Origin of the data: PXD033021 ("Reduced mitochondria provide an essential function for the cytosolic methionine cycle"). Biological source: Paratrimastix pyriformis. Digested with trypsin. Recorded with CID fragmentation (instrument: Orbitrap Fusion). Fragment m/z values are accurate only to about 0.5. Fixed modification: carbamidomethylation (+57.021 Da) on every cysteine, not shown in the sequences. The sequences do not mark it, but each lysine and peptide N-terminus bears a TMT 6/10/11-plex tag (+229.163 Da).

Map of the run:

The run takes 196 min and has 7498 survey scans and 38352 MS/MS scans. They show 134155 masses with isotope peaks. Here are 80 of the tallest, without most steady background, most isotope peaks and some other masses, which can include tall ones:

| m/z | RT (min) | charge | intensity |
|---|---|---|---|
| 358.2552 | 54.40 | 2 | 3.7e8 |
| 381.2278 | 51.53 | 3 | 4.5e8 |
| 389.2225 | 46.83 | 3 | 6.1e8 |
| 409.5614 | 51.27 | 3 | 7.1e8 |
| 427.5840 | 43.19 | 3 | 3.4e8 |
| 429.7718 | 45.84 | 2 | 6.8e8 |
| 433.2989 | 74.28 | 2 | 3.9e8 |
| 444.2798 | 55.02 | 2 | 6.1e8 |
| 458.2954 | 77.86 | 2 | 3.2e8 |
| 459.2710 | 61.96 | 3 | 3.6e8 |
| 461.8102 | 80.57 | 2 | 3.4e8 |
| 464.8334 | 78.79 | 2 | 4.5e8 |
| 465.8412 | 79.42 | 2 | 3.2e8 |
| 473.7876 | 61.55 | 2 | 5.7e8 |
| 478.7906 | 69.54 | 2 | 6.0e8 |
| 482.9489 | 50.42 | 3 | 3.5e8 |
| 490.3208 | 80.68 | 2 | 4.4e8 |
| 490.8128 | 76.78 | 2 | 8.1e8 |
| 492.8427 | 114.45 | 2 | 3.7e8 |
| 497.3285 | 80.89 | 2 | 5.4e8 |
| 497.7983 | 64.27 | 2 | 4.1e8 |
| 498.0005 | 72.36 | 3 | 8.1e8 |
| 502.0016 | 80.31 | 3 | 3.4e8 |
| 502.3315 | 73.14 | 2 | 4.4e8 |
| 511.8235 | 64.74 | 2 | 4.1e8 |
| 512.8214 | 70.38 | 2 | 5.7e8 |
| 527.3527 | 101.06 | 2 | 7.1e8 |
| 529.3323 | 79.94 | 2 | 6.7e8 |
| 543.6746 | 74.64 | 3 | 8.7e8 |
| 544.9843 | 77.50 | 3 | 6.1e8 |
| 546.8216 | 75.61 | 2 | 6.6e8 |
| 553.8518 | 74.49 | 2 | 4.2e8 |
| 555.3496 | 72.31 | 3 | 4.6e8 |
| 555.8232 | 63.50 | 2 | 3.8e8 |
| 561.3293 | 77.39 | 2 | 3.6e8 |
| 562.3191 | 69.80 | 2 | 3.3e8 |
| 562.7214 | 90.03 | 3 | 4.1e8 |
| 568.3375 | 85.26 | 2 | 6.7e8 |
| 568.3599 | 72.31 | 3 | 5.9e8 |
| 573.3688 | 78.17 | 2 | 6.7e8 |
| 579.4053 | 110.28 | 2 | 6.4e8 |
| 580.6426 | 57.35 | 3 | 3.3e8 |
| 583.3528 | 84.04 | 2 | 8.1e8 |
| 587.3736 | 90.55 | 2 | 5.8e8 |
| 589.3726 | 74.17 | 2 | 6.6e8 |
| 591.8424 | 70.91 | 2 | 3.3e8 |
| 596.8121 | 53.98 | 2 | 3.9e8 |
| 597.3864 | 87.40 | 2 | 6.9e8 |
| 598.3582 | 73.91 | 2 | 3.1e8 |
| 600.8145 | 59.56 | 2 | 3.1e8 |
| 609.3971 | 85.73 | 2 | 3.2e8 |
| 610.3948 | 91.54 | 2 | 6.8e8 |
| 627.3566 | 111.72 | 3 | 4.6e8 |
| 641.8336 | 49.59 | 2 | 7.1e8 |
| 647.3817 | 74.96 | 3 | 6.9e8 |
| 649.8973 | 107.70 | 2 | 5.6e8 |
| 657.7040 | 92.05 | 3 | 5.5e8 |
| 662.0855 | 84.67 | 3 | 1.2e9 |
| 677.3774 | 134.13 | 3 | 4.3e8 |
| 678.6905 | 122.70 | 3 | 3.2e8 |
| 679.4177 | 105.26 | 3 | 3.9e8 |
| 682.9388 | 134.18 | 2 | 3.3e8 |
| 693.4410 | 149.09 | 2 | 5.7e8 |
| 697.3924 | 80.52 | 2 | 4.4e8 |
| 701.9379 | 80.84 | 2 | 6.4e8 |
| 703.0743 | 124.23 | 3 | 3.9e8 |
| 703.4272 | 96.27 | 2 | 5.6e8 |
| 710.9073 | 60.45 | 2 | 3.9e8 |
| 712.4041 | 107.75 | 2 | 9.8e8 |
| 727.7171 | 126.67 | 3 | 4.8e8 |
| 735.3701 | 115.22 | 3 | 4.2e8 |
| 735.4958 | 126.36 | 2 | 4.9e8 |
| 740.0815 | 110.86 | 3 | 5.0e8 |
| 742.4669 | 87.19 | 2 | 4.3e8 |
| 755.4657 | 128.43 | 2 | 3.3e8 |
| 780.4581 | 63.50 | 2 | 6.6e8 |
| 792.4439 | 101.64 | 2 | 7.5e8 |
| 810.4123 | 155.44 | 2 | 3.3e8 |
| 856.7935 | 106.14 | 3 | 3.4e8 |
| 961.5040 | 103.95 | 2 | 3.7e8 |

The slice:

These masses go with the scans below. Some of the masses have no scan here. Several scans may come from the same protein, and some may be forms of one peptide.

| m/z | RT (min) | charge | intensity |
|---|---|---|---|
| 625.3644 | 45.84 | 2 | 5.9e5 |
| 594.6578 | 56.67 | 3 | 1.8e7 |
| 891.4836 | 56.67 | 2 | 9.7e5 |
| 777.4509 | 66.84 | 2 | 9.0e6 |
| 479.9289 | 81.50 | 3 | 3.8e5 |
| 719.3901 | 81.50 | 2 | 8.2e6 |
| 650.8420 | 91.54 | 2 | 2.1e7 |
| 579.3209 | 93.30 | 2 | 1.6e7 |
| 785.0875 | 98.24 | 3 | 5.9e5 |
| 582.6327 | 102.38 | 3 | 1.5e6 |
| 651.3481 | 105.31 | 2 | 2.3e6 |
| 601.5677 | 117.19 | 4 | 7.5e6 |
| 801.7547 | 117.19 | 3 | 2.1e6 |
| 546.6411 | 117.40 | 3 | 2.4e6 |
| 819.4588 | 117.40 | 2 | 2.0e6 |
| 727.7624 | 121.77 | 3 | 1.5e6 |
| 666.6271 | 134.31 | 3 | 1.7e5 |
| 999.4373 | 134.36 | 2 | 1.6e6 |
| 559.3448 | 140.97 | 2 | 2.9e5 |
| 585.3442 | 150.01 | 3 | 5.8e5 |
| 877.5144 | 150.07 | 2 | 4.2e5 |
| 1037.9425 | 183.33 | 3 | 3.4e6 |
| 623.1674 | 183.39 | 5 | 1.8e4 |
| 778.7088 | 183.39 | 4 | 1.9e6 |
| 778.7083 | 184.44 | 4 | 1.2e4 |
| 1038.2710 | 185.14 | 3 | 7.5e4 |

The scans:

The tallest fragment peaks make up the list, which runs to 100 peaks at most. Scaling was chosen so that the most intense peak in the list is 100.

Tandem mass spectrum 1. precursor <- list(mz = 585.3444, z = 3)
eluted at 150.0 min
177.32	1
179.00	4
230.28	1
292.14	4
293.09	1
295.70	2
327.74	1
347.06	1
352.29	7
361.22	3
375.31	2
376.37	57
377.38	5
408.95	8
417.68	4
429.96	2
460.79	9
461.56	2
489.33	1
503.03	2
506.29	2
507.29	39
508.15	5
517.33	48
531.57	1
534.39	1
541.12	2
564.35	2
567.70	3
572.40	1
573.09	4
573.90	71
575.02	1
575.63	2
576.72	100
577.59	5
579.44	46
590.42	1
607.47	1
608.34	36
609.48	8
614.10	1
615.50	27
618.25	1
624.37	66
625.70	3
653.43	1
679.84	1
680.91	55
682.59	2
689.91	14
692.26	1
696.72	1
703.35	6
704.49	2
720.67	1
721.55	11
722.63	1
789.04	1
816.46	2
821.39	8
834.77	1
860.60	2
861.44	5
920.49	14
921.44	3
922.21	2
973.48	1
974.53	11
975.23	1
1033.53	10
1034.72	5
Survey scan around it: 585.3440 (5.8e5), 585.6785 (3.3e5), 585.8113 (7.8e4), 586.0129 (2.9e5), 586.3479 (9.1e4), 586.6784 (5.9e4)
Peptide: ISFDEVILTMK
Match confidence: 99%
Peak annotations: 361.22 -> y4++; 376.37 -> y1; 377.38 -> y1 M+1; 408.95 -> y5-H2O++; 417.68 -> y5++; 460.79 -> b6++; 507.29 -> y2; 508.15 -> y2 M+1; 517.33 -> b7++; 573.90 -> b8++; 579.44 -> precursor-H2O+++; 608.34 -> y3; 609.48 -> y3 M+1; 615.50 -> b9-H2O++; 624.37 -> b9++; 680.91 -> b10-H2O++; 689.91 -> b10++; 703.35 -> y4-H2O; 704.49 -> y4-H2O M+1; 721.55 -> y4; 722.63 -> y4 M+1; 816.46 -> y5-H2O; 821.39 -> b5; 920.49 -> b6; 921.44 -> b6 M+1; 1033.53 -> b7; 1034.72 -> b7 M+1

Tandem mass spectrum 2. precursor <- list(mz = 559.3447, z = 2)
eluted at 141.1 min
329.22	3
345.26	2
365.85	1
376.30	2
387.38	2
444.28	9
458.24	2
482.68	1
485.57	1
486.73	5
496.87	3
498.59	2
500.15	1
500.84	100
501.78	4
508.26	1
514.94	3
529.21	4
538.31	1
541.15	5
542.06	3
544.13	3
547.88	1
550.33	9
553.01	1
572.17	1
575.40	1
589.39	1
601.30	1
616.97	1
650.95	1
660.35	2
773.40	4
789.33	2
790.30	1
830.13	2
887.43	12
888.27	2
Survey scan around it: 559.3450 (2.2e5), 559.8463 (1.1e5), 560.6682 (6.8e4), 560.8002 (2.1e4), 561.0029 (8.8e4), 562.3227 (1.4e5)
Peptide: VPYAIGGIV
Match confidence: 99%
Peak annotations: 329.22 -> b1; 458.24 -> y5; 529.21 -> y6; 550.33 -> precursor-H2O++; 660.35 -> b4; 773.40 -> b5; 887.43 -> b7; 888.27 -> b7 M+1

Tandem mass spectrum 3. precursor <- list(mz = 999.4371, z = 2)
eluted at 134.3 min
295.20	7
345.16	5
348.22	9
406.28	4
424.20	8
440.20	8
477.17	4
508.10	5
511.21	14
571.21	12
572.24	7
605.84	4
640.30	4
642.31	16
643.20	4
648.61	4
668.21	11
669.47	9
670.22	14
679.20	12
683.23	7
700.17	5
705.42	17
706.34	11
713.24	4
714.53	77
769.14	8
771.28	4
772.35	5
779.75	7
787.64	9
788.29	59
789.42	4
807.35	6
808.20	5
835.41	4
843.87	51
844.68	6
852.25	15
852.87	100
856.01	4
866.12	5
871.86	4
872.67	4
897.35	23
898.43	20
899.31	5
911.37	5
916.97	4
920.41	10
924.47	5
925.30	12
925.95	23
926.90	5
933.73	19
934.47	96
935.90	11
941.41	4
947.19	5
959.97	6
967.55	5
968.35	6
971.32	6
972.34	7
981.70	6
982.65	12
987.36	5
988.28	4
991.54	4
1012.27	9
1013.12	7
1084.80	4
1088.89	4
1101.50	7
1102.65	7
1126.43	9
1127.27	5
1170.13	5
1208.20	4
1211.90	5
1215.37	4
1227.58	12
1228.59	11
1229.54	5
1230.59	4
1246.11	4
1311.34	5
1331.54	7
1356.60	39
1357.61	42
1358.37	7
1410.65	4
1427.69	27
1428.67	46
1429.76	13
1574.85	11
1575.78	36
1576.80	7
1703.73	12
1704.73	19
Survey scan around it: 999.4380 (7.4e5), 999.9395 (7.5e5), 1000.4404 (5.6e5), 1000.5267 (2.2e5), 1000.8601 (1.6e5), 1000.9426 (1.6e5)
Peptide: DYCTQDNTEAFEYL
Match confidence: 99%
Peak annotations: 295.20 -> y2; 345.16 -> b1; 406.28 -> y3-H2O; 424.20 -> y3; 571.21 -> y4; 640.30 -> a3; 642.31 -> y5; 643.20 -> y5 M+1; 668.21 -> b3; 771.28 -> y6; 897.35 -> b5; 1101.50 -> y9; 1126.43 -> b7; 1127.27 -> b7 M+1; 1227.58 -> b8; 1228.59 -> b8 M+1; 1356.60 -> b9; 1410.65 -> b10-NH3; 1427.69 -> b10; 1703.73 -> b12

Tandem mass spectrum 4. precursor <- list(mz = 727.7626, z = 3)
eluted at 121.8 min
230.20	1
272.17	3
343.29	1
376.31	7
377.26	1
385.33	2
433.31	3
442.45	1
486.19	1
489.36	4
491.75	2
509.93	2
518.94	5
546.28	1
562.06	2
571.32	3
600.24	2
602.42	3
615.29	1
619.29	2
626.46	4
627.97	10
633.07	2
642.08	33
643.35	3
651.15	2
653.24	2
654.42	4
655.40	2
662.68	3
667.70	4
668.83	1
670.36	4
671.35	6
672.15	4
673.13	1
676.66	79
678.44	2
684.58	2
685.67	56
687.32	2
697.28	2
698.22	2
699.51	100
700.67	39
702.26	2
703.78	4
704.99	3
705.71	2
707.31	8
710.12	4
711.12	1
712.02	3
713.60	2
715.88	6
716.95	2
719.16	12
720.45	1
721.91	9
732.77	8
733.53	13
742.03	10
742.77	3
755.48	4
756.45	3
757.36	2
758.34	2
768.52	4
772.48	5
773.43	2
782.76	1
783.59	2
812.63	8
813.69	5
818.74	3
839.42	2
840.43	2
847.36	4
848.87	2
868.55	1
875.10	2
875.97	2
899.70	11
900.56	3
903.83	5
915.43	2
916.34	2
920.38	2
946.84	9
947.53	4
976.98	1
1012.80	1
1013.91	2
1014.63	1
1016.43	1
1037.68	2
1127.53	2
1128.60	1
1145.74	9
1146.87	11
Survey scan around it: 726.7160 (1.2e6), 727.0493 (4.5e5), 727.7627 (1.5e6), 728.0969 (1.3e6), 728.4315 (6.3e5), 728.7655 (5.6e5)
Peptide: LVEALCTEHSIPLIK
Match confidence: 99%
Peak annotations: 376.31 -> y1; 377.26 -> y1 M+1; 489.36 -> y2; 518.94 -> y7++; 571.32 -> b3; 602.42 -> y3; 642.08 -> b9++; 676.66 -> b10-H2O++; 685.67 -> b10++; 699.51 -> y4; 700.67 -> y4 M+1; 721.91 -> precursor-H2O+++; 742.03 -> b11++; 755.48 -> b5; 756.45 -> b5 M+1; 812.63 -> y5; 813.69 -> y5 M+1; 899.70 -> y6; 900.56 -> y6 M+1; 1145.74 -> b8

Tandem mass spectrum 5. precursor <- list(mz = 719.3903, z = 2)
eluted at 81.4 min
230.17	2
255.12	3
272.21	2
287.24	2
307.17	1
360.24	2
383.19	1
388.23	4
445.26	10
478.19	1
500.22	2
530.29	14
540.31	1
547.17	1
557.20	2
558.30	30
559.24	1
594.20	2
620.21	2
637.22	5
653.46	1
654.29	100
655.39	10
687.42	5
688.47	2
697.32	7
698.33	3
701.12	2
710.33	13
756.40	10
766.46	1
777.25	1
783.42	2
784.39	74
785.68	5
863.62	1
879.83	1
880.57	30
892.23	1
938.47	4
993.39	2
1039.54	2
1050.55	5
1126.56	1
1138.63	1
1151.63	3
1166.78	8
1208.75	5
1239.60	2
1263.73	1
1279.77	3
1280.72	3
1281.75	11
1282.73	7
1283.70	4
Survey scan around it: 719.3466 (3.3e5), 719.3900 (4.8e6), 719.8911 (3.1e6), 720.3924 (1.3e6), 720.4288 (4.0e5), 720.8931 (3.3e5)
Peptide: GTGLPEPGPMPR
Match confidence: 99%
Peak annotations: 255.12 -> y2-NH3; 272.21 -> y2; 388.23 -> b2; 445.26 -> b3; 500.22 -> y4; 530.29 -> a4; 558.30 -> b4; 559.24 -> b4 M+1; 637.22 -> y6-NH3; 654.29 -> y6; 655.39 -> b5; 710.33 -> precursor-H2O++; 756.40 -> a6; 784.39 -> b6; 880.57 -> y8; 938.47 -> b8; 993.39 -> y9; 1050.55 -> y10; 1151.63 -> y11; 1166.78 -> b10

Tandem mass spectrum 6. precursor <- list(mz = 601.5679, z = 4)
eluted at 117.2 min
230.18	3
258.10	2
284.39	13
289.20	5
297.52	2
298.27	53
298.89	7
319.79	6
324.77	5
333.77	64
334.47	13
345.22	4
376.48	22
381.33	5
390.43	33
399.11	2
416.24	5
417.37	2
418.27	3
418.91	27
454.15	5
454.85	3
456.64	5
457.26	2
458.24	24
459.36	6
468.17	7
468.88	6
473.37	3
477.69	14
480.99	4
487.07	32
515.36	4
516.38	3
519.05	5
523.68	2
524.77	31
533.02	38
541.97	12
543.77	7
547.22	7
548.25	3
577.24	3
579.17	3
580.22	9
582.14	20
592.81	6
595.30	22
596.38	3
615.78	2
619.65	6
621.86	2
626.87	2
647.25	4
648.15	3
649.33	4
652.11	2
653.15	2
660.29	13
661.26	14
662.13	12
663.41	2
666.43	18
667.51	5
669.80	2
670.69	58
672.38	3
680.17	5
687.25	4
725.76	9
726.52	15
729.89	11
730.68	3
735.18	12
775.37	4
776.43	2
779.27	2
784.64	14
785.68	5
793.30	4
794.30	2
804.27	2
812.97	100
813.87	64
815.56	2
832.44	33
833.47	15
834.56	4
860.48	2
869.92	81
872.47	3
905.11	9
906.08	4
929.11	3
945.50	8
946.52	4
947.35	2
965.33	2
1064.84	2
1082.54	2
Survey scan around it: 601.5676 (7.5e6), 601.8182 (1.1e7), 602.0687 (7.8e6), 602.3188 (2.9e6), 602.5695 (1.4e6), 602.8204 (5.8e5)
Peptide: LDHAIGVEPCHLGDLMAGIR
Match confidence: 99%
Peak annotations: 298.27 -> b3++; 333.77 -> b4++; 345.22 -> y3; 390.43 -> b5++; 416.24 -> y4; 417.37 -> y4 M+1; 418.91 -> b6++; 458.24 -> b2; 459.36 -> b2 M+1; 487.07 -> b11+++; 524.77 -> b12+++; 533.02 -> b8++; 541.97 -> y10++; 547.22 -> y5; 548.25 -> y5 M+1; 580.22 -> y16+++; 582.14 -> b14+++; 595.30 -> b3; 596.38 -> b3 M+1; 621.86 -> y11++; 660.29 -> y6; 661.26 -> b10++ or y12-H2O++; 666.43 -> b4; 667.51 -> b4 M+1; 670.69 -> y12++; 729.89 -> b11++; 735.18 -> y13++; 775.37 -> y7; 776.43 -> y7 M+1; 784.64 -> y14++; 812.97 -> y15++; 832.44 -> y8; 833.47 -> y8 M+1; 869.92 -> y16++; 872.47 -> b14++; 905.11 -> y17++; 945.50 -> y9; 946.52 -> y9 M+1; 1082.54 -> y10

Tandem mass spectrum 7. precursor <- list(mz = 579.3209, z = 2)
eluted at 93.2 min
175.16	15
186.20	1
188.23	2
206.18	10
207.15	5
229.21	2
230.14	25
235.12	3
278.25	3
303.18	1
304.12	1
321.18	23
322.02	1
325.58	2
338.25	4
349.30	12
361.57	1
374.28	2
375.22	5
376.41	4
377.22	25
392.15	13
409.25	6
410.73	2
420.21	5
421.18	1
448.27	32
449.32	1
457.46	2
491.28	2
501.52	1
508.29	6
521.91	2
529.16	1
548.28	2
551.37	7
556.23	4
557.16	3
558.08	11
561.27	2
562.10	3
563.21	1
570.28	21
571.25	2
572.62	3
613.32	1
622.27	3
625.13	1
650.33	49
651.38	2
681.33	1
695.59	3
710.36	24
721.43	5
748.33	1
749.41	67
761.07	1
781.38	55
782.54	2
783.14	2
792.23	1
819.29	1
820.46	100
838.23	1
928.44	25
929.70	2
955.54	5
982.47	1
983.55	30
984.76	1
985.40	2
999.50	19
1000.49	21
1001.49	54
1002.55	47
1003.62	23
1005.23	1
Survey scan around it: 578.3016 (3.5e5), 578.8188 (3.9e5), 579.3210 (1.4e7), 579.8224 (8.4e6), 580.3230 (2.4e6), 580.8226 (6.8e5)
Peptide: FAMAVAYR
Match confidence: 99%
Peak annotations: 175.16 -> y1; 321.18 -> y2-NH3; 338.25 -> y2; 349.30 -> a1; 377.22 -> b1; 392.15 -> y3-NH3; 409.25 -> y3; 420.21 -> a2; 448.27 -> b2; 449.32 -> b2 M+1; 508.29 -> y4; 551.37 -> a3; 570.28 -> precursor-H2O++; 622.27 -> a4; 650.33 -> b4; 651.38 -> b4 M+1; 710.36 -> y6; 721.43 -> a5; 749.41 -> b5; 781.38 -> y7; 782.54 -> y7 M+1; 820.46 -> b6; 955.54 -> a7; 983.55 -> b7

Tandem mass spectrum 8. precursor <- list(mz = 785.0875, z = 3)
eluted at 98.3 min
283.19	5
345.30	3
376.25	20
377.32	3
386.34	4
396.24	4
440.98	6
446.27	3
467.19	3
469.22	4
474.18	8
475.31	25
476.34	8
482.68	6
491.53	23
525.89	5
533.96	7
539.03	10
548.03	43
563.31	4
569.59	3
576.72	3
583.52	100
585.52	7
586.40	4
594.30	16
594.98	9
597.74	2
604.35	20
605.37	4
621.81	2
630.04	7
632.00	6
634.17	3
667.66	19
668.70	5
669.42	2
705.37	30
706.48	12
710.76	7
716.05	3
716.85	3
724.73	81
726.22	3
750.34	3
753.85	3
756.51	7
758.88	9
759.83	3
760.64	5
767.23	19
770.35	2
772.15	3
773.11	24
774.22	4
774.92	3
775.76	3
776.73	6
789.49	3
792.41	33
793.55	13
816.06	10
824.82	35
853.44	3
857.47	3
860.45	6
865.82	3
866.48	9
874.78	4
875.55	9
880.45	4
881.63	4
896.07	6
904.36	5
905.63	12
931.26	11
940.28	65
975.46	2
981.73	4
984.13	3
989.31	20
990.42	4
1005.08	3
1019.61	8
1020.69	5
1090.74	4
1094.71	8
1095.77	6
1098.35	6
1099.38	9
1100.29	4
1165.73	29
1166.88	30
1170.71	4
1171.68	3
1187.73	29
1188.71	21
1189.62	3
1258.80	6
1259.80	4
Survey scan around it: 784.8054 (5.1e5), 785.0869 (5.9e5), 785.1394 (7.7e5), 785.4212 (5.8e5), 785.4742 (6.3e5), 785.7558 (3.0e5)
Peptide: DEPRPELQAALQAAAPQYR
Match confidence: 80%
Peak annotations: 345.30 -> b1; 446.27 -> a2; 474.18 -> b2; 563.31 -> y4; 705.37 -> y6; 706.48 -> y6 M+1; 816.06 -> b13-H2O++; 824.82 -> b13++; 904.36 -> y8; 940.28 -> y17++; 1005.08 -> y18++

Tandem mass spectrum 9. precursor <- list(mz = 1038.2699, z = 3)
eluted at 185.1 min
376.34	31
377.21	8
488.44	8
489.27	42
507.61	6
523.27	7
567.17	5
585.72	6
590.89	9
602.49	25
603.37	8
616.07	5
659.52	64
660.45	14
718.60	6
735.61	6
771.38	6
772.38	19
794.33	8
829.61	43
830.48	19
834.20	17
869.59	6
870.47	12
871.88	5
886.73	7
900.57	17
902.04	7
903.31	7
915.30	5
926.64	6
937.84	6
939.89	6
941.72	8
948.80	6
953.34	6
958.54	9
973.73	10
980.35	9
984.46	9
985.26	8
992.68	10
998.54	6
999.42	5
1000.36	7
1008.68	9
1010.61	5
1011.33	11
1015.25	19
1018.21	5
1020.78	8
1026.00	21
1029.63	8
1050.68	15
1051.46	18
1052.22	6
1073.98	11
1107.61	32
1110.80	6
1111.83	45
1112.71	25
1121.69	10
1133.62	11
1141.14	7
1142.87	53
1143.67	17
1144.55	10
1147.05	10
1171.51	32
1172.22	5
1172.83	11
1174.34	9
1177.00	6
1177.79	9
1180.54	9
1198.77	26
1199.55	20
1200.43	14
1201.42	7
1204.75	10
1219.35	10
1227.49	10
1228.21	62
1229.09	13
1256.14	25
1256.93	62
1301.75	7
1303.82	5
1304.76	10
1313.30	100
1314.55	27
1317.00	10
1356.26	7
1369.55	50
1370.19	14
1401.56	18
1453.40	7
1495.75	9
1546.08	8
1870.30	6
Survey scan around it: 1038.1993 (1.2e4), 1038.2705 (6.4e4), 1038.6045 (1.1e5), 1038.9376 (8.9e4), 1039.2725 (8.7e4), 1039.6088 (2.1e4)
Peptide: EIIQ(deam)GVQLSPAEYQEIALAGLGLLK
Match confidence: 55%
Lower-ranked matches: EIIQGVQ(deam)LSPAEYQEIALAGLGLLK 40%
Peak annotations (best match): 376.34 -> y1; 377.21 -> y1 M+1; 489.27 -> y2; 507.61 -> y8++; 602.49 -> y3; 603.37 -> y3 M+1; 659.52 -> y4; 660.45 -> y4 M+1; 771.38 -> b5; 829.61 -> y6; 830.48 -> y6 M+1; 870.47 -> b6; 900.57 -> y7; 958.54 -> b15++ or y16++; 992.68 -> y17-H2O++; 998.54 -> b7; 1015.25 -> b16++; 1050.68 -> b17++; 1111.83 -> b8; 1112.71 -> b8 M+1; 1133.62 -> b19-H2O++; 1142.87 -> b19++; 1171.51 -> b20++ or y20++; 1198.77 -> b9; 1303.82 -> b23-H2O++; 1369.55 -> b24++; 1495.75 -> b12

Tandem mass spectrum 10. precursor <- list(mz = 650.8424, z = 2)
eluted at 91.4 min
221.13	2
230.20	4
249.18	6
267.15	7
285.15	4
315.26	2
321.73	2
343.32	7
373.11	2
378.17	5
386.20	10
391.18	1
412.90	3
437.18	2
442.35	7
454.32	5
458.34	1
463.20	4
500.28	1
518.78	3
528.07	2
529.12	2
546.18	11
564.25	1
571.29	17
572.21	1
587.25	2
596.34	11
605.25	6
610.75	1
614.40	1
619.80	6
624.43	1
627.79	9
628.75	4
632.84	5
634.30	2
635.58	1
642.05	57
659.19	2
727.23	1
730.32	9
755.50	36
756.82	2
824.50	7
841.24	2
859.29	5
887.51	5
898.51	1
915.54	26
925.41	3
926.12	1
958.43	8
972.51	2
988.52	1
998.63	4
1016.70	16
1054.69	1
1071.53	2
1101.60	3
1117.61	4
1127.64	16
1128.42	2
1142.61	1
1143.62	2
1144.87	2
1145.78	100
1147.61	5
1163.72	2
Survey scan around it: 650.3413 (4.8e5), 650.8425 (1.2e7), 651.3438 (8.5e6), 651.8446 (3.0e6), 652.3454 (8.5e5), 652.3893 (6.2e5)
Against scan 4, this peptide measures about 880.60 Da lighter. Recurring here: that scan's b3, b5 and b8.
Peptide: LVEALCTEH
Match confidence: 99%
Peak annotations: 267.15 -> y2-H2O; 285.15 -> y2; 315.26 -> a1; 343.32 -> b1; 386.20 -> y3; 442.35 -> b2; 546.18 -> y4; 571.29 -> b3; 572.21 -> b3 M+1; 642.05 -> precursor-H2O++; 730.32 -> y6; 755.50 -> b5; 859.29 -> y7; 887.51 -> a6; 915.54 -> b6; 958.43 -> y8; 998.63 -> b7-H2O; 1016.70 -> b7; 1117.61 -> a8; 1127.64 -> b8-H2O; 1145.78 -> b8

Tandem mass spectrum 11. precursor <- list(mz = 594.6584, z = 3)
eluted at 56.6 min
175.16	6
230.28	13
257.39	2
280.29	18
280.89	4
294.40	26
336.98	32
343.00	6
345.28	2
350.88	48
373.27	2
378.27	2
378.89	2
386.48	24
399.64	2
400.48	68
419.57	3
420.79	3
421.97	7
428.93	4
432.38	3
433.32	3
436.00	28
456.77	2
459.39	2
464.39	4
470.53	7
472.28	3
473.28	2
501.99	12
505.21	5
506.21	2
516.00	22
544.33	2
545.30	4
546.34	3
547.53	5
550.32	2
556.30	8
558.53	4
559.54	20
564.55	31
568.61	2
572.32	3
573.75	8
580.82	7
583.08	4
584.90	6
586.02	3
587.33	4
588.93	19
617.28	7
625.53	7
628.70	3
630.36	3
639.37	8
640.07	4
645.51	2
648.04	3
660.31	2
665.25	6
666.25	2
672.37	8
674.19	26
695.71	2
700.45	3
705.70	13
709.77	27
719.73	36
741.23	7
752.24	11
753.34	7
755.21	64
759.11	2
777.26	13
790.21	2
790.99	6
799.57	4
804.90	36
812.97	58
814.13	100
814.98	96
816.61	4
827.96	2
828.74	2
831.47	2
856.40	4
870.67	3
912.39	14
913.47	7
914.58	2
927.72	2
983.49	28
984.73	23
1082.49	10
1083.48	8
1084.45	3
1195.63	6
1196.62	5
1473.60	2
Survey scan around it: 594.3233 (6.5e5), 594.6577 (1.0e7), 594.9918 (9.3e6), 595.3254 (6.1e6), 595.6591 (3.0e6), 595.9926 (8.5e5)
Peptide: KIVACSCCAVR
Match confidence: 99%
Peak annotations: 175.16 -> y1; 294.40 -> b1++; 345.28 -> y3; 350.88 -> b2++; 400.48 -> b3++; 436.00 -> b4++; 456.77 -> y7++; 505.21 -> y4; 506.21 -> y4 M+1; 516.00 -> b5++; 559.54 -> b6++ or a1; 587.33 -> b1; 588.93 -> precursor-H2O+++; 639.37 -> b7++; 665.25 -> y5; 666.25 -> y5 M+1; 672.37 -> a2; 700.45 -> b2; 719.73 -> b8++; 752.24 -> y6; 753.34 -> y6 M+1; 755.21 -> b9++; 799.57 -> b3; 804.90 -> b10++; 870.67 -> b4; 912.39 -> y7; 913.47 -> y7 M+1; 983.49 -> y8; 1082.49 -> y9; 1083.48 -> y9 M+1; 1195.63 -> y10; 1196.62 -> y10 M+1

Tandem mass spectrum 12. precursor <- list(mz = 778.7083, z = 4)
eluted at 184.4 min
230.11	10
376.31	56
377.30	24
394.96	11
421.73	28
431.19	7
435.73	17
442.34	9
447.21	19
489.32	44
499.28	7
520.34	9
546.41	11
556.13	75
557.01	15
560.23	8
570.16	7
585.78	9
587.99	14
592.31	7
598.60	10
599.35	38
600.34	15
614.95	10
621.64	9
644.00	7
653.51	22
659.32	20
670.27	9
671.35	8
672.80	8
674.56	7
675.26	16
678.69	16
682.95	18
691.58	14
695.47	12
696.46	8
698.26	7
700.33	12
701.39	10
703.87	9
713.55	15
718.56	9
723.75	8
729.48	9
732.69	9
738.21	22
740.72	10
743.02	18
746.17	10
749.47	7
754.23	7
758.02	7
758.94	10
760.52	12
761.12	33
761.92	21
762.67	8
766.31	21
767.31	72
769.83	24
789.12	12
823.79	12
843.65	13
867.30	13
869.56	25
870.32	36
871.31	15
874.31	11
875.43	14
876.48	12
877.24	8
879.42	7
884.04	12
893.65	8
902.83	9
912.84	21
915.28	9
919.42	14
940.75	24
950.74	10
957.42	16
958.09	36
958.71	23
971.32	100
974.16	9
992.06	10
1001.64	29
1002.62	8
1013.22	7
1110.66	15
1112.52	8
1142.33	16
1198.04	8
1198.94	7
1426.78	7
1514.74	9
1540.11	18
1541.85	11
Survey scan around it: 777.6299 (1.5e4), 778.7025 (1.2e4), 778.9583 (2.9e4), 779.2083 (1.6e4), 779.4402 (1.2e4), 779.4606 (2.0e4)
Peptide: EIIQGVQLSPAEYQEIALAGLGLLK
Match confidence: 90%
Peak annotations: 376.31 -> y1; 489.32 -> y2; 556.13 -> b8++; 599.35 -> y10++ or b9++; 659.32 -> y4; 695.47 -> b4-H2O; 713.55 -> b4; 869.56 -> b6; 874.31 -> y14++; 893.65 -> b14++; 958.09 -> y16++ or b15++; 1001.64 -> y17++; 1110.66 -> b8; 1142.33 -> b19++

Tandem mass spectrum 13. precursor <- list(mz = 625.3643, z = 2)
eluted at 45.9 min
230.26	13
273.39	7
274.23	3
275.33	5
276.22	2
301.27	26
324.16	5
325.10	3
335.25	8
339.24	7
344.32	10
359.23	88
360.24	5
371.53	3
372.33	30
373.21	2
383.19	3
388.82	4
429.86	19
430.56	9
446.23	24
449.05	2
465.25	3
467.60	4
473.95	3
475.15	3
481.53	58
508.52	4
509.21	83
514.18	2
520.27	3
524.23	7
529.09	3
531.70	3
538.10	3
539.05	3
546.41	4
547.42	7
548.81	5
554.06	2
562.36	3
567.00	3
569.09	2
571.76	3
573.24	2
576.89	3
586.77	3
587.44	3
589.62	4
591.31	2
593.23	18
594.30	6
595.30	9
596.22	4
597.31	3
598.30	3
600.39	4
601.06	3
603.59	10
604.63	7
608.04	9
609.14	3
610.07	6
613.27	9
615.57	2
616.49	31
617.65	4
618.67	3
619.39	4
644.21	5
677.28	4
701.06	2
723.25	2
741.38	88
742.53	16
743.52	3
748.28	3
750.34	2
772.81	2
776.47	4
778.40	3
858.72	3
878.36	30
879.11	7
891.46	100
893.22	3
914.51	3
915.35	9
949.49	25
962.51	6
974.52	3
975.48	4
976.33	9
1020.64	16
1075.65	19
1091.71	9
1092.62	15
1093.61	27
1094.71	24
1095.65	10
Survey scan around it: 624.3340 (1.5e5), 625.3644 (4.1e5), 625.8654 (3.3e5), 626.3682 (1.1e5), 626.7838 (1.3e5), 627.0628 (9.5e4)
Peptide: AAHPAVDAIR
Match confidence: 99%
Peak annotations: 301.27 -> b1; 344.32 -> a2; 359.23 -> y3; 360.24 -> y3 M+1; 372.33 -> b2; 373.21 -> b2 M+1; 446.23 -> b7++; 509.21 -> b3; 573.24 -> y5; 616.49 -> precursor-H2O++; 677.28 -> b5; 741.38 -> y7; 742.53 -> y7 M+1; 776.47 -> b6; 878.36 -> y8; 891.46 -> b7; 949.49 -> y9; 962.51 -> b8; 1075.65 -> b9

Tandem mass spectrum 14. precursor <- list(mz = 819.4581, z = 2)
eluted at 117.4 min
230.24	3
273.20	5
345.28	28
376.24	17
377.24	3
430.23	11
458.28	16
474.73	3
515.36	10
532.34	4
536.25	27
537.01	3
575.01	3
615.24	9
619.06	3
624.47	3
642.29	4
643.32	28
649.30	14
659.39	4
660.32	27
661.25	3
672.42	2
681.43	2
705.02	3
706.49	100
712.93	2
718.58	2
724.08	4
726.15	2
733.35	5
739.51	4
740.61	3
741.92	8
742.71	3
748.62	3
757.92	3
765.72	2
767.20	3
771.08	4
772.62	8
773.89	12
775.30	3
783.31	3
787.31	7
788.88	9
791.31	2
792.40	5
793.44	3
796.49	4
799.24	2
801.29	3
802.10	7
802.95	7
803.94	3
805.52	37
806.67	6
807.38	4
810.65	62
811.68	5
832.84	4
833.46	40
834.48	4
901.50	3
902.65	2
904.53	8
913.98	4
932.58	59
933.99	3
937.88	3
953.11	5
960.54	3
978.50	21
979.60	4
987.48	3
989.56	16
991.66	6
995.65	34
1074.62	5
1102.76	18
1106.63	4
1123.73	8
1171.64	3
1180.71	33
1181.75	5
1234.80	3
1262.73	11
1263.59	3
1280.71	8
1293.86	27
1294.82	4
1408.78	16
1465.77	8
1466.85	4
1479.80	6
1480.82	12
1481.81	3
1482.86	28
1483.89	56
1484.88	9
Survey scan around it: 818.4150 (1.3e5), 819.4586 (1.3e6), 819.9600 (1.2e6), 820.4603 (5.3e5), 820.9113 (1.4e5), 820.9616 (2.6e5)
Peptide: DLGQW(kyn)VGLCK
Match confidence: 90%
Peak annotations: 345.28 -> b1; 376.24 -> y1; 377.24 -> y1 M+1; 430.23 -> a2; 458.28 -> b2; 515.36 -> b3; 536.25 -> y2; 643.32 -> b4; 649.30 -> y3; 706.49 -> y4; 805.52 -> y5; 806.67 -> y5 M+1; 810.65 -> precursor-H2O++; 833.46 -> b5; 834.48 -> b5 M+1; 904.53 -> a6; 932.58 -> b6; 978.50 -> y6-NH3; 979.60 -> y6-NH3 M+1; 989.56 -> b7; 995.65 -> y6; 1074.62 -> a8; 1102.76 -> b8; 1106.63 -> y7-NH3; 1123.73 -> y7; 1180.71 -> y8; 1181.75 -> y8 M+1; 1262.73 -> b9; 1263.59 -> b9 M+1; 1293.86 -> y9; 1294.82 -> y9 M+1

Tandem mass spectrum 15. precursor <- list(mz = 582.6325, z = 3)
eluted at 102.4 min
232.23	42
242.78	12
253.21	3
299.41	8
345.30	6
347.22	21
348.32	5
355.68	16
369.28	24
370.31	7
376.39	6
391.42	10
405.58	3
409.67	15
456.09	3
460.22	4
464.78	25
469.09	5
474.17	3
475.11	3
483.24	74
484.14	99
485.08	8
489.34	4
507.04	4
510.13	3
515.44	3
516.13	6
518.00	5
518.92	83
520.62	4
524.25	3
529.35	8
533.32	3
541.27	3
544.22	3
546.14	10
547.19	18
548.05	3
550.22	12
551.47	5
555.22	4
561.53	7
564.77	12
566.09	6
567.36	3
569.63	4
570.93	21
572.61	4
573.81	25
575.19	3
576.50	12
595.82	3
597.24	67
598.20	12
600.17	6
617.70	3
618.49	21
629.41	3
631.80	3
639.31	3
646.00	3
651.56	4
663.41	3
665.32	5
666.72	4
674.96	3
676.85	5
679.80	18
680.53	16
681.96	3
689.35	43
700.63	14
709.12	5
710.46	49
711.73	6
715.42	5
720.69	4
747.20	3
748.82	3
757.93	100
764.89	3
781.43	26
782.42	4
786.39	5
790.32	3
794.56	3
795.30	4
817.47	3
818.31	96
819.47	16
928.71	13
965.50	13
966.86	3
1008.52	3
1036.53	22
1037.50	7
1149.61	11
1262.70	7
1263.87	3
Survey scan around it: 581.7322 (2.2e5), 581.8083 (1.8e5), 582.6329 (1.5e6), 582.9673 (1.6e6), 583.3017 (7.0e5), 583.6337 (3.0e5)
Peptide: AMDAAEFALLHDGR
Match confidence: 99%
Peak annotations: 232.23 -> y2; 242.78 -> y4++; 347.22 -> y3; 355.68 -> y6++; 391.42 -> y7++; 409.67 -> b6++; 464.78 -> y8++; 483.24 -> b7++; 484.14 -> y4; 485.08 -> y4 M+1; 518.92 -> b8++; 547.19 -> b3; 548.05 -> b3 M+1; 564.77 -> y10++; 597.24 -> y5; 598.20 -> y5 M+1; 618.49 -> b4; 689.35 -> b5; 700.63 -> b11++; 710.46 -> y6; 757.93 -> b12++; 781.43 -> y7; 782.42 -> y7 M+1; 818.31 -> b6; 819.47 -> b6 M+1; 928.71 -> y8; 965.50 -> b7; 1036.53 -> b8; 1037.50 -> b8 M+1; 1149.61 -> b9; 1262.70 -> b10; 1263.87 -> b10 M+1

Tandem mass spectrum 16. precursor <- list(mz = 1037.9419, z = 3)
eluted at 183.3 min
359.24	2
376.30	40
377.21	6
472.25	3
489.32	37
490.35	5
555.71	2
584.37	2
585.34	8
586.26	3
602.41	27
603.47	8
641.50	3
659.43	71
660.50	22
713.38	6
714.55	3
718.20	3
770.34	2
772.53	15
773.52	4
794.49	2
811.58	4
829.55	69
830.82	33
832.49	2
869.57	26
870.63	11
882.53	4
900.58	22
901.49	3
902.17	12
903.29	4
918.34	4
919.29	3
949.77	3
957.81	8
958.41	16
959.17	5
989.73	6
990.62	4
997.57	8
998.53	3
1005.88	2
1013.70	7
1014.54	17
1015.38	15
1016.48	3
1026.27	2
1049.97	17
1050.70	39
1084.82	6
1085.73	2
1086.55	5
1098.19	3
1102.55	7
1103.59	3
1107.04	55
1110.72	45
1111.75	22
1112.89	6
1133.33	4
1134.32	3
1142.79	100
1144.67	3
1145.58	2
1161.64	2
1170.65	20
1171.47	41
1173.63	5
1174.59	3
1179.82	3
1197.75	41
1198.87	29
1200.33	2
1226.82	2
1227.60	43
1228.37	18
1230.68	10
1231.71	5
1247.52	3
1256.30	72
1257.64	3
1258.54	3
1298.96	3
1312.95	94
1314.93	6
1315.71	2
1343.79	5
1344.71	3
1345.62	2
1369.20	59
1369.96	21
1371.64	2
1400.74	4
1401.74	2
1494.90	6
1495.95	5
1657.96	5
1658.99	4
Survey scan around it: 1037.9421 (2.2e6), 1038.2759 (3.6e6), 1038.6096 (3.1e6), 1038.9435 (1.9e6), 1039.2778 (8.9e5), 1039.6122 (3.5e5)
The same neutral mass as scan 12, at another charge. The peaks in common include scan 12's b4, b6, b8, y1, y2 and y4.
Peptide: EIIQGVQLSPAEYQEIALAGLGLLK
Match confidence: 99%
Peak annotations: 376.30 -> y1; 377.21 -> y1 M+1; 472.25 -> b2; 489.32 -> y2; 490.35 -> y2 M+1; 584.37 -> y3-H2O; 585.34 -> b3; 586.26 -> b3 M+1; 602.41 -> y3; 603.47 -> y3 M+1; 659.43 -> y4; 660.50 -> y4 M+1; 713.38 -> b4; 714.55 -> b4 M+1; 772.53 -> y5; 773.52 -> y5 M+1; 811.58 -> y6-H2O; 829.55 -> y6; 869.57 -> b6; 870.63 -> b6 M+1; 882.53 -> y7-H2O; 900.58 -> y7; 901.49 -> y7 M+1; 957.81 -> b15++ or y16++; 997.57 -> b7; 998.53 -> b7 M+1; 1013.70 -> y8; 1014.54 -> b16++; 1049.97 -> b17++; 1084.82 -> y9; 1085.73 -> y9 M+1; 1107.04 -> b18++; 1110.72 -> b8; 1111.75 -> b8 M+1; 1170.65 -> b20++; 1171.47 -> y20++; 1197.75 -> y10; 1198.87 -> y10 M+1; 1200.33 -> y21++; 1227.60 -> b21++; 1369.20 -> b24++; 1494.90 -> b12; 1495.95 -> b12 M+1; 1657.96 -> b13; 1658.99 -> b13 M+1

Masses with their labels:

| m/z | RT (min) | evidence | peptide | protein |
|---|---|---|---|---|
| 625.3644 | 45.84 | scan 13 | AAHPAVDAIR | Glycosyl hydrolase family 13 catalytic domain-containing protein (A0ABQ8UEV0) |
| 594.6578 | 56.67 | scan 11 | KIVACSCCAVR | 40S ribosomal protein S12 (A0ABQ8UL29) |
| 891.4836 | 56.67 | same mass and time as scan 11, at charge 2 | KIVACSCCAVR | 40S ribosomal protein S12 (A0ABQ8UL29) |
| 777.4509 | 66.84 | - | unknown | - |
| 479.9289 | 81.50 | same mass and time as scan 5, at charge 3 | GTGLPEPGPMPR | Glycosyl hydrolase family 13 catalytic domain-containing protein (A0ABQ8UEV0) |
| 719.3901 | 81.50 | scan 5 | GTGLPEPGPMPR | Glycosyl hydrolase family 13 catalytic domain-containing protein (A0ABQ8UEV0) |
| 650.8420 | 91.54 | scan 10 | LVEALCTEH | 40S ribosomal protein S12 (A0ABQ8UL29) |
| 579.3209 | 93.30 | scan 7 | FAMAVAYR | Glycosyl hydrolase family 13 catalytic domain-containing protein (A0ABQ8UEV0) |
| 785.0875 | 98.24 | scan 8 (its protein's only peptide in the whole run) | DEPRPELQAALQAAAPQYR (uncertain) | Thioredoxin domain-containing protein (A0ABQ8UH04), if the peptide is right (rests on one peptide) |
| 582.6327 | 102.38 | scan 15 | AMDAAEFALLHDGR | 40S ribosomal protein S12 (A0ABQ8UL29) |
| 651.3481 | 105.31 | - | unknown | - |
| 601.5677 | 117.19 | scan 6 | LDHAIGVEPCHLGDLMAGIR | Glycosyl hydrolase family 13 catalytic domain-containing protein (A0ABQ8UEV0) |
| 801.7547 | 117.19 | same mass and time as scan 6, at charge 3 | LDHAIGVEPCHLGDLMAGIR | Glycosyl hydrolase family 13 catalytic domain-containing protein (A0ABQ8UEV0) |
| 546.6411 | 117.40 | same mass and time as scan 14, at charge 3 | DLGQW(kyn)VGLCK | 40S ribosomal protein S12 (A0ABQ8UL29) |
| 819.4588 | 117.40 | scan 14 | DLGQW(kyn)VGLCK | 40S ribosomal protein S12 (A0ABQ8UL29) |
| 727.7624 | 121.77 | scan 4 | LVEALCTEHSIPLIK | 40S ribosomal protein S12 (A0ABQ8UL29) |
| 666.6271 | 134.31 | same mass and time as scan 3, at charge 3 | DYCTQDNTEAFEYL | 40S ribosomal protein S12 (A0ABQ8UL29) |
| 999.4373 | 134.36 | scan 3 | DYCTQDNTEAFEYL | 40S ribosomal protein S12 (A0ABQ8UL29) |
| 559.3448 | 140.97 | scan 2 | VPYAIGGIV | Glycosyl hydrolase family 13 catalytic domain-containing protein (A0ABQ8UEV0) |
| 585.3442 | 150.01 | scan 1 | ISFDEVILTMK | 40S ribosomal protein S12 (A0ABQ8UL29) |
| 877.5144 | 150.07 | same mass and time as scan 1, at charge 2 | ISFDEVILTMK | 40S ribosomal protein S12 (A0ABQ8UL29) |
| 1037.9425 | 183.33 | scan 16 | EIIQGVQLSPAEYQEIALAGLGLLK | Glycosyl hydrolase family 13 catalytic domain-containing protein (A0ABQ8UEV0) |
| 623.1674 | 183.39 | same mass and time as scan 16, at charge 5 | EIIQGVQLSPAEYQEIALAGLGLLK | Glycosyl hydrolase family 13 catalytic domain-containing protein (A0ABQ8UEV0) |
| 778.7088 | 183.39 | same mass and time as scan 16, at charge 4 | EIIQGVQLSPAEYQEIALAGLGLLK | Glycosyl hydrolase family 13 catalytic domain-containing protein (A0ABQ8UEV0) |
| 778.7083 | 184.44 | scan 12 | EIIQGVQLSPAEYQEIALAGLGLLK | Glycosyl hydrolase family 13 catalytic domain-containing protein (A0ABQ8UEV0) |
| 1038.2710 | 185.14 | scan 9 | EIIQ(deam)GVQLSPAEYQEIALAGLGLLK (site uncertain) | Glycosyl hydrolase family 13 catalytic domain-containing protein (A0ABQ8UEV0) |

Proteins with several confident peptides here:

- Scans 1, 3, 4, 10, 11, 14 and 15: 7 peptides of 40S ribosomal protein S12 (PAPYR_5805, A0ABQ8UL29). These scans cover residues 33-46, 49-59, 321-335, 341-350 and 359-383 of its 393 residues.
- Scans 2, 5, 6, 7, 9, 12, 13 and 16: 6 peptides of Glycosyl hydrolase family 13 catalytic domain-containing protein (PAPYR_8354, A0ABQ8UEV0). These scans cover residues 242-271, 388-399, 416-423, 443-467 and 555-563 of its 596 residues.